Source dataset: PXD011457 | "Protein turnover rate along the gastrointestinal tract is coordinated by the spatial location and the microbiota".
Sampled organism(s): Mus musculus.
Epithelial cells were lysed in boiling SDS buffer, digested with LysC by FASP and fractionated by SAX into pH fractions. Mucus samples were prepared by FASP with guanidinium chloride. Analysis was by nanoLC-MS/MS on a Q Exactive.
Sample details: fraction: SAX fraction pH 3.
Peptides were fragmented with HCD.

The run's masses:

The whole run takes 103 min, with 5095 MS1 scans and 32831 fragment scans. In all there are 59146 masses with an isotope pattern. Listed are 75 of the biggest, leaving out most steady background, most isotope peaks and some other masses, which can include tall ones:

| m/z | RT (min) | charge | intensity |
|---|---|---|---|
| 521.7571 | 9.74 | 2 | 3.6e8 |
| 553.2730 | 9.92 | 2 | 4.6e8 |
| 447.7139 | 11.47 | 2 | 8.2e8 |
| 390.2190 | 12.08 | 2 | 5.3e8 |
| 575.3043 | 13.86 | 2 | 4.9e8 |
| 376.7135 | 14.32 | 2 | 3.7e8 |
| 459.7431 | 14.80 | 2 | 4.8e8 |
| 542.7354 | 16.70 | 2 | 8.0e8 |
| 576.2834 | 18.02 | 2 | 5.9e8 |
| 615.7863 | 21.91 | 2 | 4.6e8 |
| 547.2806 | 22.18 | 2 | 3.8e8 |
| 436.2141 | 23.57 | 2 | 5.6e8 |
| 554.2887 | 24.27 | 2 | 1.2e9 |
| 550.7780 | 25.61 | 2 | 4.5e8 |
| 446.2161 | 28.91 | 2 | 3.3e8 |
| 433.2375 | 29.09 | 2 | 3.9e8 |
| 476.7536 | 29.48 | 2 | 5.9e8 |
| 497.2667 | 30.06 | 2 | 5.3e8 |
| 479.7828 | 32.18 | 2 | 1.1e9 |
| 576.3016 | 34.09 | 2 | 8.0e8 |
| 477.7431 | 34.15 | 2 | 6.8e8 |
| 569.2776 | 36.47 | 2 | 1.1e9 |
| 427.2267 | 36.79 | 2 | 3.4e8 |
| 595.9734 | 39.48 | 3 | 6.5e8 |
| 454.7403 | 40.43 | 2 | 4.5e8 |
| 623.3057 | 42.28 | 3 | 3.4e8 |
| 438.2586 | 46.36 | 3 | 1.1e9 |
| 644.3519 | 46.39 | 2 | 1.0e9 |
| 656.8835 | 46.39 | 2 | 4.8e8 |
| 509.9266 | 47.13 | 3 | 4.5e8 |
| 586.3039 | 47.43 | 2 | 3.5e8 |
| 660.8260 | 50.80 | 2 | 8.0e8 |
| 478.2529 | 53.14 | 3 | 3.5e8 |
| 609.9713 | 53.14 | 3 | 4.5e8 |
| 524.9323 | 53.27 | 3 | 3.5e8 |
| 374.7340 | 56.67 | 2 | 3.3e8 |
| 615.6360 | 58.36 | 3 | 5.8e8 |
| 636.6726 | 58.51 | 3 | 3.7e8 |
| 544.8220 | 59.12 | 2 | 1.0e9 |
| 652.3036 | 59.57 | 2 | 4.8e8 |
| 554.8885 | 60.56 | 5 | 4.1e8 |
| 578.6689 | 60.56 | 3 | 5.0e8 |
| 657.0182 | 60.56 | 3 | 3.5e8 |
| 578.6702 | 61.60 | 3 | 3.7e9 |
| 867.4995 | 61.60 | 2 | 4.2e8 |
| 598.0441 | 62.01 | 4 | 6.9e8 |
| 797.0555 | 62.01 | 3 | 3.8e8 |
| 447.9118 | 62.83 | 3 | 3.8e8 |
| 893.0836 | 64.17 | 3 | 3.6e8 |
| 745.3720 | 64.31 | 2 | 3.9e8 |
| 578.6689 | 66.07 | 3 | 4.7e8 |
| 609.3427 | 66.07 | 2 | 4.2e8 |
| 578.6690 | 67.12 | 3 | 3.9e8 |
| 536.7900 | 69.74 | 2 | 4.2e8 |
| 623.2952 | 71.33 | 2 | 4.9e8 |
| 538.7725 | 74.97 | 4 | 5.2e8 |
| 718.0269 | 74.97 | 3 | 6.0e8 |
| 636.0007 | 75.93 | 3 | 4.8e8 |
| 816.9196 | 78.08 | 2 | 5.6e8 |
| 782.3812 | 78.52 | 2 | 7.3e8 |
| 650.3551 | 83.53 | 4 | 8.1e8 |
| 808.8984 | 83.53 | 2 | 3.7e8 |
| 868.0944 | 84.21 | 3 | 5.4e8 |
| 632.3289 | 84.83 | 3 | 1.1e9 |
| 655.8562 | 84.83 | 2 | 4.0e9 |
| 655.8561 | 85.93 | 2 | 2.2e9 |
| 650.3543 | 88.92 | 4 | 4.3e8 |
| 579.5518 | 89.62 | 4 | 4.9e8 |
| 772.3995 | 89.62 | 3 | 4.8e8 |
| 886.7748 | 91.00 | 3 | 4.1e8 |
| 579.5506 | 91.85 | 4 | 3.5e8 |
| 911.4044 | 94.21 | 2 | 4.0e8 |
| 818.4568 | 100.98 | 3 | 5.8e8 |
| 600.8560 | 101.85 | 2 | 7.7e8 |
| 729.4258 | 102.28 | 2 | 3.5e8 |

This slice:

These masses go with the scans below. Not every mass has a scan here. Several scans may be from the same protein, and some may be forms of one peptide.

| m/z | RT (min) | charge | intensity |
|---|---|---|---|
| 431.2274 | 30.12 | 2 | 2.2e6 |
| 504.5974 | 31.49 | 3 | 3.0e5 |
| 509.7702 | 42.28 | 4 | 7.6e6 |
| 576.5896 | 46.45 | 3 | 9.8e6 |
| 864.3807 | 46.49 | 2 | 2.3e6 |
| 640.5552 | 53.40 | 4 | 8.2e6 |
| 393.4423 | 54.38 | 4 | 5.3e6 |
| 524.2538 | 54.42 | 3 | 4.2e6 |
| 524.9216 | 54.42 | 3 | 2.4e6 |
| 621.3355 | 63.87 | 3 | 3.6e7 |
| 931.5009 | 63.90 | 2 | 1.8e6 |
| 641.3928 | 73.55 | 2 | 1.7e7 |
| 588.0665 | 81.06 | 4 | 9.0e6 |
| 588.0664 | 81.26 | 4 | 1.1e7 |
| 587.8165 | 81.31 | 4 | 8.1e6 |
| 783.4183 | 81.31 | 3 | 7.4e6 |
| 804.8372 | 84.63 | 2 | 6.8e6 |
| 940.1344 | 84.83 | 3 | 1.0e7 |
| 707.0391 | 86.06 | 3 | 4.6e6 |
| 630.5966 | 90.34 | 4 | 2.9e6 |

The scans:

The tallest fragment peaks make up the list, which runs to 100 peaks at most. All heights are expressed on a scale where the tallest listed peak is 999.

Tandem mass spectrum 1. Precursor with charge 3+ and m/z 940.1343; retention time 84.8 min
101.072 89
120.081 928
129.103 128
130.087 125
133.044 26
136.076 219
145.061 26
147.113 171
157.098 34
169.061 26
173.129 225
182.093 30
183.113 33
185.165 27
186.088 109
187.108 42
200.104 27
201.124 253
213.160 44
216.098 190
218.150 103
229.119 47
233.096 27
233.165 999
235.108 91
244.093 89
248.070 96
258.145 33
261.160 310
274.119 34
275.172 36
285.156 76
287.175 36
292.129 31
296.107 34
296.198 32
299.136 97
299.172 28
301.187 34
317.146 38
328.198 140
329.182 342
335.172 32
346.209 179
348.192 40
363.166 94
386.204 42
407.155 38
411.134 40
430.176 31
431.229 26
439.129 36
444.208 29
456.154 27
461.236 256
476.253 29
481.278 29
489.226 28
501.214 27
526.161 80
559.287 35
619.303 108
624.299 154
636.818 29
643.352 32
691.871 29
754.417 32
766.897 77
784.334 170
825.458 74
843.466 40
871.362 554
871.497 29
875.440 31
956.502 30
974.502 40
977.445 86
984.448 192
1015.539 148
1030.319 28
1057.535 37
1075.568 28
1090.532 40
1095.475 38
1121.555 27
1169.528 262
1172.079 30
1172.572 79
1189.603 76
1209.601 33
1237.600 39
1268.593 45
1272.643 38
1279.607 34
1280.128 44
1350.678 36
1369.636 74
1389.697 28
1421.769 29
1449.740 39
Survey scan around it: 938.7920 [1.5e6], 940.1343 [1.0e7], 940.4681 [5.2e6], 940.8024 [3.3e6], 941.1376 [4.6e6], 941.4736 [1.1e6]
Annotation: 147.113: y1+; 218.150: y2+; 346.209: y3+; 461.236: y4+; 624.299: y5+; 784.334: y6+; 871.362: y7+; 984.448: y8+; 1169.528: y10+; 1268.593: y11+; 1369.636: y12+; 1121.555: y21++; 1172.079: y22++; 261.160: b2+; 348.192: b3+; 476.253: b5+; 1237.600: b13+; 619.303: b13++; 1350.678: b14+; 1449.740: b15+; 129.103: y1-H2O+; 130.087: y1-NH3+; 201.124: y2-NH3+; 328.198: y3-H2O+; 329.182: y3-NH3+; 444.208: y4-NH3+; 1095.475: y9-NH3+; 559.287: b6-H2O+; 766.897: b16-H2O++; 233.165: a2+; 1209.601: a13+; 145.061: SG internal; 157.098: VG internal; 185.165: LV-CO internal; 186.088: GQ internal; 200.104: QA internal; 213.160: LV internal; 216.098: SGA internal; 233.096: TM internal; 235.108: FS internal; 244.093: DQ internal; 248.070: SC[+57.0215] internal; 258.145: TVG internal; 274.119: FSG-H2O internal; 285.156: VGQ internal; 292.129: FSG internal; 299.172: GQL internal; 317.146: SGAT internal; 363.166: FSGA internal; 386.204: TVGQ internal; 407.155: YDQ internal; 411.134: SC[+57.0215]Y internal; 439.129: C[+57.0215]YD internal; 526.161: SC[+57.0215]YD internal; 101.072: imm Q; 120.081: imm F; 133.044: imm C(cam); 136.076: imm Y; 1172.572: y22++ M+1
Proposed sequence: LFSGATMASSRGALVTVGQLSC[+57.0215]YDQAK, very high
From: Mitochondrial dicarboxylate carrier (Slc25a10, Q9QZD8)

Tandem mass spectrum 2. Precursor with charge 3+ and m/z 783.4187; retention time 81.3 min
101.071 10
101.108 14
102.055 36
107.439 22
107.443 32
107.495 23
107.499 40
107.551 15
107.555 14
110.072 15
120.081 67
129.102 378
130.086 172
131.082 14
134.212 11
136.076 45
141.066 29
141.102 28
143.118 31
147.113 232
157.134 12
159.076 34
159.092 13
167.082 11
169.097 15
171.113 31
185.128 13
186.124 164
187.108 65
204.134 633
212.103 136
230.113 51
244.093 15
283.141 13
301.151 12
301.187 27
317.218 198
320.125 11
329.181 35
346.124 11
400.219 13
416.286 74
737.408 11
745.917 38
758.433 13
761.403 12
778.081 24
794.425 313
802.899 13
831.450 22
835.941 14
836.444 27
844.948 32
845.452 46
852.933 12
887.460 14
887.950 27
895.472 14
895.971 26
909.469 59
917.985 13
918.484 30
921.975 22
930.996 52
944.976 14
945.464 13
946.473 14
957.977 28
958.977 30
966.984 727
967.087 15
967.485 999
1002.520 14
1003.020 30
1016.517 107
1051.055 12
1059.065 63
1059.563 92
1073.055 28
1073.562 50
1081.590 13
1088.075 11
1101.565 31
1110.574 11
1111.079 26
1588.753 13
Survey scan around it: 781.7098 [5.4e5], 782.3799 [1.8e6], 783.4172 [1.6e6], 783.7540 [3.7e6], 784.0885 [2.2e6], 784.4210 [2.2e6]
Annotation: 147.113: y1+; 204.134: y2+; 317.218: y3+; 416.286: y4+; 761.403: y7+; 159.076: b2+; 230.113: b3+; 329.181: b4+; 400.219: b5+; 794.425: b15++; 844.948: b16++; 909.469: b17++; 966.984: b18++; 1016.517: b19++; 1073.055: b20++; 1101.565: b21++; 129.102: y1-H2O+; 130.086: y1-NH3+; 186.124: y2-H2O+; 187.108: y2-NH3+; 1051.055: y19-H2O++; 141.066: b2-H2O+; 212.103: b3-H2O+; 1081.590: b10-NH3+; 835.941: b16-H2O++; 957.977: b18-H2O++; 131.082: a2+; 301.187: a4+; 143.118: AV-CO internal; 157.134: AI-CO internal; 171.113: AV internal; 185.128: AI internal; 320.125: FGD internal; 346.124: DTE internal; 101.108: imm K; 102.055: imm E; 120.081: imm F; 836.444: b16-H2O++ M+1; 845.452: b16++ M+1; 967.485: b18++ M+1; 1073.562: b20++ M+1
Proposed sequence: GTAVAIC[+57.0215]RRLGIFGDTEDVLGK, very high
From: Sarcoplasmic/endoplasmic reticulum calcium ATPase 3 (Atp2a3, Q64518)

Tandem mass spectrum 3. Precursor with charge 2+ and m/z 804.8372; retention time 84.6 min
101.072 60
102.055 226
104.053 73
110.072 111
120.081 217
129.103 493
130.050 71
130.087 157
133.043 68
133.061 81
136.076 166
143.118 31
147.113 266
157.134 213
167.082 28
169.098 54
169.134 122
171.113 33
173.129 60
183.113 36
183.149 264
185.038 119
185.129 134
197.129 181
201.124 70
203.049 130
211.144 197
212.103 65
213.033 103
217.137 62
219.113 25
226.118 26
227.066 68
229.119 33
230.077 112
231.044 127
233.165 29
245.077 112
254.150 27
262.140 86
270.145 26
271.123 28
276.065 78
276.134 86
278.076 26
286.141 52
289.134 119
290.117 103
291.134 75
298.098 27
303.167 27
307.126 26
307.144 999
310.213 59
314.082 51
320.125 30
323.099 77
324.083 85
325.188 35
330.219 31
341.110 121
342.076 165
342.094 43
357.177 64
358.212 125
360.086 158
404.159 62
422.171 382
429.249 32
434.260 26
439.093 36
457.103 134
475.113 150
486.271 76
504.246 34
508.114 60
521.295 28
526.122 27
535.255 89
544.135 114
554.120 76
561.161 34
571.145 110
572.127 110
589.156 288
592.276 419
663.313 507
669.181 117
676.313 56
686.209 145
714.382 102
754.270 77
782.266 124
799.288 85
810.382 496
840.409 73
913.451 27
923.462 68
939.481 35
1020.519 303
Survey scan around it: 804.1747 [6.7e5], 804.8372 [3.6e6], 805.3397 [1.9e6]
Annotation: 147.113: y1+; 307.144: y2+; 422.171: y3+; 535.255: y4+; 592.276: y5+; 663.313: y6+; 810.382: y7+; 923.462: y8+; 1020.519: y9+; 231.044: b2+; 360.086: b3+; 475.113: b4+; 589.156: b5+; 686.209: b6+; 799.288: b7+; 129.103: y1-H2O+; 130.087: y1-NH3+; 289.134: y2-H2O+; 290.117: y2-NH3+; 404.159: y3-H2O+; 213.033: b2-H2O+; 342.076: b3-H2O+; 457.103: b4-H2O+; 571.145: b5-H2O+; 572.127: b5-NH3+; 669.181: b6-NH3+; 782.266: b7-NH3+; 203.049: a2+; 561.161: a5+; 143.118: GI-CO internal; 171.113: GI internal; 183.149: PL-CO internal; 201.124: ID-CO internal; 211.144: PL internal; 212.103: NP internal; 219.113: FA internal; 227.066: ED-H2O internal; 229.119: ID internal; 230.077: DN internal; 245.077: ED internal; 276.065: DC[+57.0215] internal; 276.134: FAG internal; 286.141: GID internal; 325.188: NPL internal; 357.177: AGID internal; 358.212: PLF internal; 429.249: PLFA internal; 486.271: PLFAG internal; 102.055: imm E; 120.081: imm F; 133.043: imm C(cam)
Proposed sequence: C[+39.9949]SEDNPLFAGIDC[+57.0215]K, moderate
From: Sarcoplasmic/endoplasmic reticulum calcium ATPase 3 (Atp2a3, Q64518), if the peptide is right

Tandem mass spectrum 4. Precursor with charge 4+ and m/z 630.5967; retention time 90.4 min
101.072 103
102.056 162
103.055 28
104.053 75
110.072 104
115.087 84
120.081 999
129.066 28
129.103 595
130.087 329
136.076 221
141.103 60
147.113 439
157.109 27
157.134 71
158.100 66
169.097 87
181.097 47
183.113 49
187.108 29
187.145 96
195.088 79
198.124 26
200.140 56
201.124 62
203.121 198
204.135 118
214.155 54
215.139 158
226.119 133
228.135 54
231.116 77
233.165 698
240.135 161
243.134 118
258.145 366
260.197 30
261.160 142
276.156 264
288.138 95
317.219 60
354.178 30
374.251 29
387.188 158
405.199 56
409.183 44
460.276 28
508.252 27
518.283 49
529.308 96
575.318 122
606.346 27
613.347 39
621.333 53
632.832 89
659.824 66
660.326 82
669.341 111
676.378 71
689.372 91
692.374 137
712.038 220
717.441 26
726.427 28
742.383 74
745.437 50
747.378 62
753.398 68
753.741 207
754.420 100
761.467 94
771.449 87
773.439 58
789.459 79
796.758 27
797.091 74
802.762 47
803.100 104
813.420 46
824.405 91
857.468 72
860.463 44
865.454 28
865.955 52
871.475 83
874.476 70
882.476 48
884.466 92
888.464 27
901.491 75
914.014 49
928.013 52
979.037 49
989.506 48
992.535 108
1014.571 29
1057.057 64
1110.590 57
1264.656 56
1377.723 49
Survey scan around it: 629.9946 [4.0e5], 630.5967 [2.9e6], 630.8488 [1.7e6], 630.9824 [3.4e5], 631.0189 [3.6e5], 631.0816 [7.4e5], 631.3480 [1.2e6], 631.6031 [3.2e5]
Annotation: 147.113: y1+; 276.156: y2+; 405.199: y3+; 518.283: y4+; 575.318: y9++; 1264.656: y10+; 632.832: y10++; 1377.723: y11+; 689.372: y11++; 753.398: y12++; 865.955: y14++; 753.741: y19+++; 802.762: y20+++; 261.160: b2+; 789.459: b7+; 1014.571: b9+; 129.103: y1-H2O+; 130.087: y1-NH3+; 258.145: y2-H2O+; 387.188: y3-H2O+; 771.449: b7-H2O+; 992.535: b17-H2O++; 233.165: a2+; 761.467: a7+; 187.145: TI-CO internal; 198.124: PQ-CO internal; 215.139: TI internal; 226.119: PQ internal; 243.134: IE internal; 354.178: PQQ internal; 101.072: imm Q; 102.056: imm E; 120.081: imm F; 136.076: imm Y; 803.100: y20+++ M+1
Proposed sequence: LFTIRGTPQQIDYARQLIEEK, very high
From: Far upstream element-binding protein 1 (Fubp1, Q91WJ8)

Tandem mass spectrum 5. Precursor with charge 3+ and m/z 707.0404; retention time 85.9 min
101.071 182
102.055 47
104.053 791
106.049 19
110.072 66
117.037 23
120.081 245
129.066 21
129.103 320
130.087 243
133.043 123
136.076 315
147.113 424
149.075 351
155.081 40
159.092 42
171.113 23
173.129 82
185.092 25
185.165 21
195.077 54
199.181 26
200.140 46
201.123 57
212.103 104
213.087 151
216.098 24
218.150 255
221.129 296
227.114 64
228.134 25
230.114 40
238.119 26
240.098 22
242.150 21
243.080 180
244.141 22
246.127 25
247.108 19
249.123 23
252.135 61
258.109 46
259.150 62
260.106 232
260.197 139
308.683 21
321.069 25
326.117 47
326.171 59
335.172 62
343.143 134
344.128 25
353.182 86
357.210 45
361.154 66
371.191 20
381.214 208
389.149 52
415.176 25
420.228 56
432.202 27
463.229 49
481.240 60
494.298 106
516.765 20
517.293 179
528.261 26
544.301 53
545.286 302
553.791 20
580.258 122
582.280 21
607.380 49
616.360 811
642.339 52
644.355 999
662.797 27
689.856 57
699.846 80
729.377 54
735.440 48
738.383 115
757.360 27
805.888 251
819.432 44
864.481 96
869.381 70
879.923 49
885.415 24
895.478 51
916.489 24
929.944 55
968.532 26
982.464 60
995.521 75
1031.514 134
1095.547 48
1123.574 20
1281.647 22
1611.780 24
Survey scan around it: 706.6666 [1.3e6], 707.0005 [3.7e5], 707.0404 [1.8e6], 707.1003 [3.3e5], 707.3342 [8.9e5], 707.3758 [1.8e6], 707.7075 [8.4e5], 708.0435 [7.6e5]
Annotation: 147.113: y1+; 218.150: y2+; 381.214: y3+; 494.298: y4+; 607.380: y5+; 735.440: y6+; 864.481: y7+; 995.521: y8+; 1123.574: y9+; 1281.647: y11+; 689.856: y12++; 738.383: y13++; 244.141: b2+; 432.202: b4+; 545.286: b5+; 644.355: b6+; 895.478: b9+; 129.103: y1-H2O+; 130.087: y1-NH3+; 200.140: y2-H2O+; 201.123: y2-NH3+; 729.377: y13-H2O++; 227.114: b2-NH3+; 415.176: b4-NH3+; 528.261: b5-NH3+; 553.791: b11-H2O++; 517.293: a5+; 616.360: a6+; 155.081: PG internal; 171.113: GL internal; 212.103: TQ-H2O internal; 230.114: TQ internal; 240.098: EQ-H2O internal; 242.150: QL internal; 252.135: PPG internal; 258.109: EQ internal; 260.106: QM internal; 343.143: TQM-H2O internal; 353.182: PPGT internal; 361.154: TQM internal; 371.191: EQL internal; 389.149: QME internal; 481.240: PPGTQ internal; 101.071: imm Q; 102.055: imm E; 104.053: imm M; 136.076: imm Y
Proposed sequence: SRMGLVPPGTQMEQLLYAK, very high
From: Sideroflexin-2 (Sfxn2, Q925N2)

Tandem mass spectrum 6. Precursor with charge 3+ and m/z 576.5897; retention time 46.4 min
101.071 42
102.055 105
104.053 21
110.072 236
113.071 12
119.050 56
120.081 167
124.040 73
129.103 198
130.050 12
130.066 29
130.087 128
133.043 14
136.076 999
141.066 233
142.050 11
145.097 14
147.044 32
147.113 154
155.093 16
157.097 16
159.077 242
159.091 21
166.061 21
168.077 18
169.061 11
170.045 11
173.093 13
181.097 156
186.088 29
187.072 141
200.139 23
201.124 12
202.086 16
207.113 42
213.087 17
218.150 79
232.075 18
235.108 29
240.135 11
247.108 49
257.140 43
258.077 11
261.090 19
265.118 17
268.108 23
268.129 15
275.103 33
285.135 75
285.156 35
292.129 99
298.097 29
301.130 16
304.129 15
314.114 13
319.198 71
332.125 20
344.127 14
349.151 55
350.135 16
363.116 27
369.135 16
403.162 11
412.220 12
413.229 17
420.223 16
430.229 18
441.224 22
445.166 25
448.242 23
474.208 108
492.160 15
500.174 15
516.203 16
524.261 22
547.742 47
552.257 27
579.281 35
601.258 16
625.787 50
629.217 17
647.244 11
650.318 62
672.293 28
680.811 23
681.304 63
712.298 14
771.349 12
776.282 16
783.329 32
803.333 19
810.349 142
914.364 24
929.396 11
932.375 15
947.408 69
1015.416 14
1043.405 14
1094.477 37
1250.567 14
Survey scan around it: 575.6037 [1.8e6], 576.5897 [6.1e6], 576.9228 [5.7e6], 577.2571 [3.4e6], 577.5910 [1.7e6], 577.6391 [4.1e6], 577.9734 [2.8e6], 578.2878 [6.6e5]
Annotation: 147.113: y1+; 218.150: y2+; 319.198: y3+; 448.242: y4+; 579.281: y5+; 650.318: y6+; 810.349: y7+; 947.408: y8+; 474.208: y8++; 1094.477: y9+; 547.742: y9++; 1250.567: y11+; 625.787: y11++; 771.349: y13++; 187.072: b2+; 350.135: b3+; 129.103: y1-H2O+; 130.087: y1-NH3+; 200.139: y2-H2O+; 201.124: y2-NH3+; 430.229: y4-H2O+; 929.396: y8-H2O+; 680.811: y12-H2O++; 681.304: y12-NH3++; 169.061: b2-H2O+; 332.125: b3-H2O+; 159.077: a2+; 145.097: TA-CO internal; 157.097: GV internal; 173.093: TA internal; 186.088: QG internal; 232.075: C[+57.0215]A internal; 257.140: FH-CO internal; 261.090: ME internal; 285.135: FH internal; 285.156: QGV internal; 292.129: YQ internal; 298.097: HC[+57.0215] internal; 349.151: YQG internal; 363.116: C[+57.0215]AM internal; 369.135: HC[+57.0215]A internal; 441.224: GVFH internal; 445.166: FHC[+57.0215] internal; 492.160: C[+57.0215]AME internal; 500.174: HC[+57.0215]AM internal; 516.203: FHC[+57.0215]A internal; 101.071: imm Q; 102.055: imm E; 104.053: imm M; 110.072: imm H; 120.081: imm F; 133.043: imm C(cam); 136.076: imm Y
Proposed sequence: GEYQGVFHC[+57.0215]AMETAK, very high
From: Mitochondrial dicarboxylate carrier (Slc25a10, Q9QZD8)

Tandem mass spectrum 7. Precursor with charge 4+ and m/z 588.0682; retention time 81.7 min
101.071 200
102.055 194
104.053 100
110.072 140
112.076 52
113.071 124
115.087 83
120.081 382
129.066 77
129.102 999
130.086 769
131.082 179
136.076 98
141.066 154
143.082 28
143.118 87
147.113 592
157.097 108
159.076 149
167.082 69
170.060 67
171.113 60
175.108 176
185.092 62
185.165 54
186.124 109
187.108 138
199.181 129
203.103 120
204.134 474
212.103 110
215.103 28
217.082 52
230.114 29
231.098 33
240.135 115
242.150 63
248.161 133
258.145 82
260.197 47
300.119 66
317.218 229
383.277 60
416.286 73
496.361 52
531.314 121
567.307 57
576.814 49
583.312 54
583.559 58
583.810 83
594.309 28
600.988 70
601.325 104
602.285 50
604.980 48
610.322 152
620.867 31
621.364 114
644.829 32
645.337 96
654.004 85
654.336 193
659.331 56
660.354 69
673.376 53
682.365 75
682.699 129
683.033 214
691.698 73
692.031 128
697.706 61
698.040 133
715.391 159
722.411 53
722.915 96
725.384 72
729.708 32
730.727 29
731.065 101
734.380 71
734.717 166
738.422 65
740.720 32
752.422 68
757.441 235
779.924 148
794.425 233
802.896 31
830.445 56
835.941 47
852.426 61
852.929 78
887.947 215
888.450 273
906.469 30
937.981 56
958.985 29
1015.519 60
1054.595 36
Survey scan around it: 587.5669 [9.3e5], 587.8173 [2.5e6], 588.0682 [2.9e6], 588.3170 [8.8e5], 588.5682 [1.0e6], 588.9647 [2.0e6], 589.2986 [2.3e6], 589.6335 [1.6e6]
Annotation: 147.113: y1+; 204.134: y2+; 317.218: y3+; 416.286: y4+; 531.314: y5+; 660.354: y6+; 682.365: y13++; 730.727: y20+++; 159.076: b2+; 230.114: b3+; 794.425: b15++; 734.717: b21+++; 129.102: y1-H2O+; 130.086: y1-NH3+; 186.124: y2-H2O+; 187.108: y2-NH3+; 141.066: b2-H2O+; 212.103: b3-H2O+; 835.941: b16-H2O++; 131.082: a2+; 583.312: precursor-H2O++++; 583.559: precursor-NH3++++; 242.150: AVA internal; 102.055: imm E; 120.081: imm F; 583.810: precursor-NH3++++ M+1; 731.065: y20+++ M+1
Proposed sequence: GTAVAIC[+57.0215]RRLGIFGDTEDVLGK isolated at M+1, high
From: Sarcoplasmic/endoplasmic reticulum calcium ATPase 3 (Atp2a3, Q64518)

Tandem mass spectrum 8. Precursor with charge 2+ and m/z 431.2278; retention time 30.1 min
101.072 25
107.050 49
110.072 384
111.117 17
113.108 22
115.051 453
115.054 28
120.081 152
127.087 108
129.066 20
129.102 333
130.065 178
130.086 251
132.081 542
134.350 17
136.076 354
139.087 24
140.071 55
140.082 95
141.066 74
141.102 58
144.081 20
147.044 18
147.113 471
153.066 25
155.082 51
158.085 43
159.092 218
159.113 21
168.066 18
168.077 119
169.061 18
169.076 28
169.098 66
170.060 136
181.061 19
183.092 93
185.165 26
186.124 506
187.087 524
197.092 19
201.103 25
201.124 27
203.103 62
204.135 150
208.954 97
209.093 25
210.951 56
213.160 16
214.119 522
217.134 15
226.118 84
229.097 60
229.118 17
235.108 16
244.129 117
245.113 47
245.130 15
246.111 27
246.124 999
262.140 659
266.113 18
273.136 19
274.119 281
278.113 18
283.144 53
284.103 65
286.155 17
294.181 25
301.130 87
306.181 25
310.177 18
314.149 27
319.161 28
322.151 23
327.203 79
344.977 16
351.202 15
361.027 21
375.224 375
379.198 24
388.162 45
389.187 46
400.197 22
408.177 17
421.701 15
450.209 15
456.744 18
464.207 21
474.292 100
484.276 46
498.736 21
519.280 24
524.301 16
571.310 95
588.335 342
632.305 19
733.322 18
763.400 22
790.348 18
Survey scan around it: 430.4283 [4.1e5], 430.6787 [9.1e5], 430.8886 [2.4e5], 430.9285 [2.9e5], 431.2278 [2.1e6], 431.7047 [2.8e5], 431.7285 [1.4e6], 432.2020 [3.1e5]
Annotation: 147.113: y1+; 262.140: y2+; 375.224: y3+; 474.292: y4+; 588.335: y5+; 274.119: b2+; 388.162: b3+; 129.102: y1-H2O+; 130.086: y1-NH3+; 244.129: y2-H2O+; 245.113: y2-NH3+; 571.310: y5-NH3+; 286.155: y5-NH3++; 379.198: y6-NH3++; 246.124: a2+; 327.203: NVI internal; 400.197: WNV internal; 159.092: imm W
Proposed sequence: SWNVIDK, very high
From: Lysosomal Pro-X carboxypeptidase (Prcp, Q7TMR0)

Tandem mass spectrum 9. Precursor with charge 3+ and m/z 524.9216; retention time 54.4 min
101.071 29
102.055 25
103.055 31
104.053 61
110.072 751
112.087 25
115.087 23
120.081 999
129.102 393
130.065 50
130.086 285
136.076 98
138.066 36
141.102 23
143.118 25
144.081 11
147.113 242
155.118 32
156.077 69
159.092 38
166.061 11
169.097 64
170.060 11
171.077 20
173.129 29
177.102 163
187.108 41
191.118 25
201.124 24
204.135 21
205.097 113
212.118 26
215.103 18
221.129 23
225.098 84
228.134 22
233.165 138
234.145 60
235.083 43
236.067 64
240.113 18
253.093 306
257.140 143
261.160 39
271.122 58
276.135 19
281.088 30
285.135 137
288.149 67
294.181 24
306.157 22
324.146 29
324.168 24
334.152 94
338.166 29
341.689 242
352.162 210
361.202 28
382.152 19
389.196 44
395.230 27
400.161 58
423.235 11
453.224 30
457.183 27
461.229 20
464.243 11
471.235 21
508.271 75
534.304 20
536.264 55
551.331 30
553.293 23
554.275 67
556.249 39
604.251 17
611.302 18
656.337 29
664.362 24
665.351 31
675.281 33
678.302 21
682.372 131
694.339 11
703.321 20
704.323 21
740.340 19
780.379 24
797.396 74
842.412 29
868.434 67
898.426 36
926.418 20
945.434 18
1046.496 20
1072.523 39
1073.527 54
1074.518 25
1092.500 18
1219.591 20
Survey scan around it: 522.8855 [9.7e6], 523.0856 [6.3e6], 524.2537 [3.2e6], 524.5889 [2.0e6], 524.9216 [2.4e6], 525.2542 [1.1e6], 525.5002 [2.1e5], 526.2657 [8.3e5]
Annotation: 147.113: y1+; 294.181: y2+; 395.230: y3+; 551.331: y4+; 682.372: y5+; 341.689: y5++; 797.396: y6+; 868.434: y7+; 1072.523: y9+; 1219.591: y10+; 215.103: b2+; 352.162: b3+; 556.249: b5+; 703.321: b6+; 129.102: y1-H2O+; 130.086: y1-NH3+; 534.304: y4-NH3+; 664.362: y5-H2O+; 665.351: y5-NH3+; 334.152: b3-H2O+; 187.108: a2+; 324.168: a3+; 177.102: FG-CO internal; 205.097: FG internal; 225.098: DH-CO internal; 253.093: DH internal; 257.140: HF-CO internal; 276.135: GFA internal; 285.135: HF internal; 288.149: MR internal; 389.196: MRT internal; 400.161: DHF internal; 457.183: DHFG internal; 536.264: MRTF internal; 104.053: imm M; 110.072: imm H; 112.087: imm R-NH3; 120.081: imm F; 704.323: b6+ M+1; 1073.527: y9+ M+1
Proposed sequence: VDHFGFADMRTFK isolated at M+2, very high
From: Lysosomal Pro-X carboxypeptidase (Prcp, Q7TMR0)

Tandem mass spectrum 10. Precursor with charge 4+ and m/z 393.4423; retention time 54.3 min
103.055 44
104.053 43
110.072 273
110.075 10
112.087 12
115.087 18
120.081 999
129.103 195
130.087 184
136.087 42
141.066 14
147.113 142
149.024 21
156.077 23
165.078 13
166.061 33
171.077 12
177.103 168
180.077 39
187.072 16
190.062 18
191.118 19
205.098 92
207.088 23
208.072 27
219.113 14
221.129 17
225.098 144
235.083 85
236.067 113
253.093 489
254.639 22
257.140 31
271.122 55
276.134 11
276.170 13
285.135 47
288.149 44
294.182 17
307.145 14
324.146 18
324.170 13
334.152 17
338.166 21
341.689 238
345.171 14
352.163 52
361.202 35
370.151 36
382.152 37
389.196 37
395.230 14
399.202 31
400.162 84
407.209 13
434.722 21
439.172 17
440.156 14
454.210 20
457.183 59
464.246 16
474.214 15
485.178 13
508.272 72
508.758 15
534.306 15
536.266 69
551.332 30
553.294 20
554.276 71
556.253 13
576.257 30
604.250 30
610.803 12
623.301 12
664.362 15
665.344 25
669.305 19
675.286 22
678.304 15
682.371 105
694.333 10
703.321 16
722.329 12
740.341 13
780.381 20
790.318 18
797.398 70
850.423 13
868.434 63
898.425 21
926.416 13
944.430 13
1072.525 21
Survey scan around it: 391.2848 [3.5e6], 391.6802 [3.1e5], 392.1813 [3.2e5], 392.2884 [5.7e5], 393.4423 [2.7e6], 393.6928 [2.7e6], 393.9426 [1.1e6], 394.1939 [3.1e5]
Annotation: 147.113: y1+; 294.182: y2+; 395.230: y3+; 551.332: y4+; 276.170: y4++; 682.371: y5+; 341.689: y5++; 797.398: y6+; 399.202: y6++; 868.434: y7+; 434.722: y7++; 1072.525: y9+; 352.163: b3+; 556.253: b5+; 703.321: b6+; 129.103: y1-H2O+; 130.087: y1-NH3+; 534.306: y4-NH3+; 664.362: y5-H2O+; 665.344: y5-NH3+; 850.423: y7-H2O+; 334.152: b3-H2O+; 324.170: a3+; 177.103: FG-CO internal; 187.072: AD internal; 191.118: FA-CO internal; 205.098: FG internal; 219.113: FA internal; 225.098: DH-CO internal; 253.093: DH internal; 257.140: HF-CO internal; 276.134: GFA internal; 285.135: HF internal; 288.149: MR internal; 389.196: MRT internal; 400.162: DHF internal; 457.183: DHFG internal; 474.214: ADMR internal; 536.266: MRTF internal; 104.053: imm M; 110.072: imm H; 112.087: imm R-NH3; 120.081: imm F
Proposed sequence: VDHFGFADMRTFK, very high
From: Lysosomal Pro-X carboxypeptidase (Prcp, Q7TMR0)

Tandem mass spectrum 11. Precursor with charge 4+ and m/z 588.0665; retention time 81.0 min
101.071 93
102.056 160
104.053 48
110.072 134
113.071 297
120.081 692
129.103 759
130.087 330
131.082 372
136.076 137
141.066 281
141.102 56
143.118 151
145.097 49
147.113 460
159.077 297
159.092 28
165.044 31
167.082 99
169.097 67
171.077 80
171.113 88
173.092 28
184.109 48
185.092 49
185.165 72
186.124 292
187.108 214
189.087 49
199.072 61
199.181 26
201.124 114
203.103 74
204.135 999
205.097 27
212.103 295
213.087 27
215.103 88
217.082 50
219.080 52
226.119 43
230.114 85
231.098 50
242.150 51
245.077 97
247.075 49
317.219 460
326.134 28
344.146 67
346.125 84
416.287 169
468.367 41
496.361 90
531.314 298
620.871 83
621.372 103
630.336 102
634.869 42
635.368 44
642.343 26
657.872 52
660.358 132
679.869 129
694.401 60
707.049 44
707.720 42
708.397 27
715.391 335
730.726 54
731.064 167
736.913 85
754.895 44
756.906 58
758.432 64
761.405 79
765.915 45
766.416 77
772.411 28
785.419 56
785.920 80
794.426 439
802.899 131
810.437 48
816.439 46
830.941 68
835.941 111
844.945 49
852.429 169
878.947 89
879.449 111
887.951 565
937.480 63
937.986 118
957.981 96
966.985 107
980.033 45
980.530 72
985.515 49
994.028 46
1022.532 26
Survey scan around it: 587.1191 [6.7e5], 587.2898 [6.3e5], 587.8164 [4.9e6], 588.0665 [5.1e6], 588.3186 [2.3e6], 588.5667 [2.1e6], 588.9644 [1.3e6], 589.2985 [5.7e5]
Annotation: 147.113: y1+; 204.135: y2+; 317.219: y3+; 416.287: y4+; 531.314: y5+; 660.358: y6+; 761.405: y7+; 707.049: y19+++; 730.726: y20+++; 159.077: b2+; 230.114: b3+; 634.869: b12++; 708.397: b13++; 736.913: b14++; 794.426: b15++; 844.945: b16++; 966.985: b18++; 129.103: y1-H2O+; 130.087: y1-NH3+; 186.124: y2-H2O+; 187.108: y2-NH3+; 642.343: y6-H2O+; 141.066: b2-H2O+; 212.103: b3-H2O+; 785.419: b15-H2O++; 835.941: b16-H2O++; 957.981: b18-H2O++; 131.082: a2+; 143.118: AV-CO internal; 145.097: TA-CO internal; 171.113: AV internal; 173.092: TA internal; 189.087: DT-CO internal; 199.072: DT-H2O internal; 203.103: TE-CO internal; 205.097: FG internal; 213.087: TE-H2O internal; 215.103: DV internal; 217.082: DT internal; 231.098: TE internal; 242.150: AVA internal; 245.077: ED internal; 326.134: EDV-H2O internal; 344.146: EDV internal; 346.125: DTE internal; 102.056: imm E; 120.081: imm F; 635.368: b12++ M+1; 731.064: y20+++ M+1; 785.920: b15-H2O++ M+1
Proposed sequence: GTAVAIC[+57.0215]RRLGIFGDTEDVLGK isolated at M+1, very high
From: Sarcoplasmic/endoplasmic reticulum calcium ATPase 3 (Atp2a3, Q64518)

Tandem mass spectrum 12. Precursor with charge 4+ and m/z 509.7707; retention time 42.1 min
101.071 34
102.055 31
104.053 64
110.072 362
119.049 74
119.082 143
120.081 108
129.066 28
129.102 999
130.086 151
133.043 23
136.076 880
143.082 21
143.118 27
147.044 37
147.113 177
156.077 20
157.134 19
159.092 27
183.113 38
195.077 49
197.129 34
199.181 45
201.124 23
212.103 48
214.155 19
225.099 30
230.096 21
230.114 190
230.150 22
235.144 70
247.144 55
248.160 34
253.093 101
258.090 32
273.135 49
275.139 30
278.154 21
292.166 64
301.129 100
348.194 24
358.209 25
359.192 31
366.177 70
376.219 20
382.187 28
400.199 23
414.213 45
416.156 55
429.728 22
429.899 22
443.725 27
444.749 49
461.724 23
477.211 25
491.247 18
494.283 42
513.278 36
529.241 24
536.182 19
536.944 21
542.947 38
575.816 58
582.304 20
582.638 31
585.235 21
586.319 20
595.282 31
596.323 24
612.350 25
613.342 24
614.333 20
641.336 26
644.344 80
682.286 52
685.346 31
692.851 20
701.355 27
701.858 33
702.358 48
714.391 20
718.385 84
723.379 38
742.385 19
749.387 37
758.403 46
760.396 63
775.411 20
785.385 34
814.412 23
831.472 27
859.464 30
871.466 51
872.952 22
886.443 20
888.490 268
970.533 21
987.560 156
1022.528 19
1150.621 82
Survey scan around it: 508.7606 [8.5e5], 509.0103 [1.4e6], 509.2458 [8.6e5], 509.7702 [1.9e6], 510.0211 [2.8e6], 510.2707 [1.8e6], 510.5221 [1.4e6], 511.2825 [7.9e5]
Annotation: 147.113: y1+; 248.160: y2+; 376.219: y3+; 491.247: y4+; 718.385: y6+; 831.472: y7+; 888.490: y8+; 444.749: y8++; 987.560: y9+; 494.283: y9++; 1150.621: y10+; 575.816: y10++; 644.344: y11++; 429.899: y11+++; 701.858: y12++; 758.403: y13++; 872.952: y15++; 582.304: y15+++; 292.166: b2+; 749.387: b6+; 886.443: b7+; 443.725: b7++; 129.102: y1-H2O+; 130.086: y1-NH3+; 230.150: y2-H2O+; 358.209: y3-H2O+; 359.192: y3-NH3+; 701.355: y6-NH3+; 871.466: y8-NH3+; 970.533: y9-NH3+; 692.851: y12-H2O++; 275.139: b2-NH3+; 212.103: TQ-H2O internal; 225.099: DH-CO internal; 230.114: TQ internal; 253.093: DH internal; 273.135: HY-CO internal; 301.129: HY internal; 366.177: IDH internal; 400.199: HYV internal; 416.156: DHY internal; 529.241: IDHY internal; 101.071: imm Q; 110.072: imm H; 136.076: imm Y; 582.638: y15+++ M+1; 702.358: y12++ M+1
Proposed sequence: YKTQIDHYVGIARDQTK, very high
From: Reticulon-3 (Rtn3, Q9ES97)

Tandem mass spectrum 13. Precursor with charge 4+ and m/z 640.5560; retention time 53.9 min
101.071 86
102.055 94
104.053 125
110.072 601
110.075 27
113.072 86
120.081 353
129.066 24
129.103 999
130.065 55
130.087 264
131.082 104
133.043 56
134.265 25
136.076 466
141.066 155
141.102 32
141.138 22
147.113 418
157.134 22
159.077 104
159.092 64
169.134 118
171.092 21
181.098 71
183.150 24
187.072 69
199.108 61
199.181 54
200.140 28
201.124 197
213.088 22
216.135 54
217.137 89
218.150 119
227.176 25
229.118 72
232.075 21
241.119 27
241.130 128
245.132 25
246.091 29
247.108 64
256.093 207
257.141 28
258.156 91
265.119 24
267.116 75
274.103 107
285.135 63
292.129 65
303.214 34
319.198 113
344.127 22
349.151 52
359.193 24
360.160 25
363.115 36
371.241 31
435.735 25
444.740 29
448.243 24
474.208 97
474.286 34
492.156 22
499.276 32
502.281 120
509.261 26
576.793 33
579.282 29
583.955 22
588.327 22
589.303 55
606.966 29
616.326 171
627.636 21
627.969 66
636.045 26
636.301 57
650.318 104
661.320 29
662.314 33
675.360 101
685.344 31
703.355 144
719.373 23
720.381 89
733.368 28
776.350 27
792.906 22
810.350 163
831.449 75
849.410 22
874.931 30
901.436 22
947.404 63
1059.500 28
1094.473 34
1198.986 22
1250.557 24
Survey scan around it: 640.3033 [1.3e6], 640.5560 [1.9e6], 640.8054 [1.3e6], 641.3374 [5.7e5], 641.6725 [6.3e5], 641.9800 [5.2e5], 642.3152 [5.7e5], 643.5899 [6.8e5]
Annotation: 147.113: y1+; 218.150: y2+; 319.198: y3+; 448.243: y4+; 579.282: y5+; 650.318: y6+; 810.350: y7+; 947.404: y8+; 474.208: y8++; 1094.473: y9+; 1250.557: y11+; 258.156: b2+; 371.241: b3+; 502.281: b4+; 616.326: b5+; 703.355: b6+; 831.449: b7+; 444.740: b8++; 509.261: b9++; 874.931: b15++; 129.103: y1-H2O+; 130.087: y1-NH3+; 200.140: y2-H2O+; 201.124: y2-NH3+; 241.130: b2-NH3+; 685.344: b6-H2O+; 435.735: b8-H2O++; 474.286: a4+; 588.327: a5+; 675.360: a6+; 636.045: precursor-NH3++++; 159.077: GE-CO internal; 187.072: GE internal; 216.135: SK internal; 217.137: LM-CO internal; 232.075: C[+57.0215]A internal; 245.132: LM internal; 246.091: MN internal; 257.141: FH-CO internal; 285.135: FH internal; 292.129: YQ internal; 349.151: YQG internal; 363.115: C[+57.0215]AM internal; 492.156: C[+57.0215]AME internal; 101.071: imm Q; 102.055: imm E; 104.053: imm M; 110.072: imm H; 120.081: imm F; 133.043: imm C(cam); 136.076: imm Y; 636.301: precursor-NH3++++ M+1
Proposed sequence: TRLMNSKGEYQGVFHC[+57.0215]AMETAK isolated at M+1, very high
From: Mitochondrial dicarboxylate carrier (Slc25a10, Q9QZD8)

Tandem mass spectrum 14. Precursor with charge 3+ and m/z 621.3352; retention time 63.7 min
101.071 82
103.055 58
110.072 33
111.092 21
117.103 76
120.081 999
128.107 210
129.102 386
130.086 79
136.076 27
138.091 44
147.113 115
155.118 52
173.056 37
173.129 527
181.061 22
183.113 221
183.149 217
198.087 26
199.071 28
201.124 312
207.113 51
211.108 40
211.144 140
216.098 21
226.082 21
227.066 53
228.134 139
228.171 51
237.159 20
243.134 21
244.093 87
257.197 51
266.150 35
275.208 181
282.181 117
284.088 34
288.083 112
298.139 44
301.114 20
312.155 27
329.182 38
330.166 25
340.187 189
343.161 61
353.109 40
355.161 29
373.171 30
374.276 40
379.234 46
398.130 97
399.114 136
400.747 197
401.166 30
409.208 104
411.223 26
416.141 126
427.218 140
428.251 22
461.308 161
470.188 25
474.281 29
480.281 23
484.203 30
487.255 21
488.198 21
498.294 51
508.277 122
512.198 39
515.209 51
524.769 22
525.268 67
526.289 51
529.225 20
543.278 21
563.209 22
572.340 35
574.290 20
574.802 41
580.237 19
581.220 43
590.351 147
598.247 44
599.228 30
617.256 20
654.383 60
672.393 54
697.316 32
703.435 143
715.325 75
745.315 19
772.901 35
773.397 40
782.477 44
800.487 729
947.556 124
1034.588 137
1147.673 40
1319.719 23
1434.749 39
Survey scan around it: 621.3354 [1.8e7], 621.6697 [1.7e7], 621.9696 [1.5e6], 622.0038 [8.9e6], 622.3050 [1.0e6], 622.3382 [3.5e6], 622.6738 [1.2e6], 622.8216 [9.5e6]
Annotation: 147.113: y1+; 275.208: y2+; 374.276: y3+; 461.308: y4+; 590.351: y5+; 703.435: y6+; 800.487: y7+; 400.747: y7++; 947.556: y8+; 474.281: y8++; 1034.588: y9+; 1147.673: y10+; 1319.719: y12+; 1434.749: y13+; 201.124: b2+; 428.251: b4+; 543.278: b5+; 715.325: b7+; 129.102: y1-H2O+; 130.086: y1-NH3+; 257.197: y2-H2O+; 572.340: y5-H2O+; 782.477: y7-H2O+; 772.901: y14-H2O++; 773.397: y14-NH3++; 183.113: b2-H2O+; 282.181: b3-H2O+; 411.223: b4-NH3+; 525.268: b5-H2O+; 697.316: b7-H2O+; 173.129: a2+; 173.056: DG internal; 183.149: PL-CO internal; 211.144: PL internal; 216.098: QD-CO internal; 228.134: VQ internal; 228.171: VK internal; 243.134: LE internal; 244.093: QD internal; 288.083: DGD internal; 301.114: QDG internal; 312.155: LES-H2O internal; 329.182: TVQ internal; 330.166: LES internal; 340.187: PLE internal; 343.161: VQD internal; 373.171: GDLS internal; 401.166: DGDL internal; 416.141: QDGD internal; 427.218: PLES internal; 487.255: FPLE internal; 526.289: PLESV internal; 654.383: PLESVK internal; 101.071: imm Q; 120.081: imm F
Proposed sequence: VTVQDGDLSFPLESVKK, very high
From: Guanylin (Guca2a, P33680)

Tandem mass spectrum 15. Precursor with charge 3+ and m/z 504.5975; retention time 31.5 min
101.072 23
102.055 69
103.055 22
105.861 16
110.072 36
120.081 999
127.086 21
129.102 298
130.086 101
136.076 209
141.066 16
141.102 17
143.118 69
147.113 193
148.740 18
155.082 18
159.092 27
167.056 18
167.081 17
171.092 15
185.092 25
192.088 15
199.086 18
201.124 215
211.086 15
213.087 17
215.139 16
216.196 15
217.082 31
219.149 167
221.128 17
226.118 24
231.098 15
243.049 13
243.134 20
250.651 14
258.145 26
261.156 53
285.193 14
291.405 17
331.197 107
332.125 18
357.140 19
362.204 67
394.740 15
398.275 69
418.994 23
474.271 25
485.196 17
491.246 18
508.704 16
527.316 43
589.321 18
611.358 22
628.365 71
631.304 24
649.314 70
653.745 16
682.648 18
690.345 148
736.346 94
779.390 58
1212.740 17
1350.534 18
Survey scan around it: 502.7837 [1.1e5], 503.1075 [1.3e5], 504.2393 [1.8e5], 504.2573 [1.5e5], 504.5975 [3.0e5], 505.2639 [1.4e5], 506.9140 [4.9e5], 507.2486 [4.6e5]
Annotation: no ion series assigned
Proposed sequence: no peptide assigned

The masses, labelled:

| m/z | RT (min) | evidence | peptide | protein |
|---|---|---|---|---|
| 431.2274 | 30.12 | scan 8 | SWNVIDK | Prcp |
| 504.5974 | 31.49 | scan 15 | no label | - |
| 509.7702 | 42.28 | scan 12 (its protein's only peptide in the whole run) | YKTQIDHYVGIARDQTK | Rtn3 (rests on one peptide) |
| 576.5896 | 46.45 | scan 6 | GEYQGVFHC[+57.0215]AMETAK | Slc25a10 |
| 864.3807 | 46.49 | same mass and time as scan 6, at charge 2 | GEYQGVFHC[+57.0215]AMETAK | Slc25a10 |
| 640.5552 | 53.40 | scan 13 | TRLMNSKGEYQGVFHC[+57.0215]AMETAK isolated at M+1 | Slc25a10 |
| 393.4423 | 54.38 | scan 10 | VDHFGFADMRTFK | Prcp |
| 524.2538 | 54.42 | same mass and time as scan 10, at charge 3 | VDHFGFADMRTFK | Prcp |
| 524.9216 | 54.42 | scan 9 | VDHFGFADMRTFK isolated at M+2 | Prcp |
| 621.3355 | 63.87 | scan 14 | VTVQDGDLSFPLESVKK | Guca2a |
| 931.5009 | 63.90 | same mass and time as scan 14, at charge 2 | VTVQDGDLSFPLESVKK | Guca2a |
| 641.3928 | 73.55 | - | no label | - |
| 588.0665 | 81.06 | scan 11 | GTAVAIC[+57.0215]RRLGIFGDTEDVLGK isolated at M+1 | Atp2a3 |
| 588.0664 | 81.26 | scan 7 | GTAVAIC[+57.0215]RRLGIFGDTEDVLGK isolated at M+1 | Atp2a3 |
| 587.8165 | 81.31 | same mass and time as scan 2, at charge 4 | GTAVAIC[+57.0215]RRLGIFGDTEDVLGK | Atp2a3 |
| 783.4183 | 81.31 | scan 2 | GTAVAIC[+57.0215]RRLGIFGDTEDVLGK | Atp2a3 |
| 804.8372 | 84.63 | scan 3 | C[+39.9949]SEDNPLFAGIDC[+57.0215]K (uncertain) | Atp2a3, if the peptide is right |
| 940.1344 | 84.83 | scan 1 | LFSGATMASSRGALVTVGQLSC[+57.0215]YDQAK | Slc25a10 |
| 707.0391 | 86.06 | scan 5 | SRMGLVPPGTQMEQLLYAK | Sfxn2 |
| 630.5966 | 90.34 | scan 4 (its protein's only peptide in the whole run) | LFTIRGTPQQIDYARQLIEEK | Fubp1 (rests on one peptide) |

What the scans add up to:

- Scans 1, 6 and 13: 3 peptides of Mitochondrial dicarboxylate carrier (Slc25a10, Q9QZD8). These scans cover residues 159-185 and 224-245 of its 287 residues.
- Scans 8, 9 and 10: 2 peptides of Lysosomal Pro-X carboxypeptidase (Prcp, Q7TMR0). These scans cover residues 55-67 and 238-244 of its 491 residues.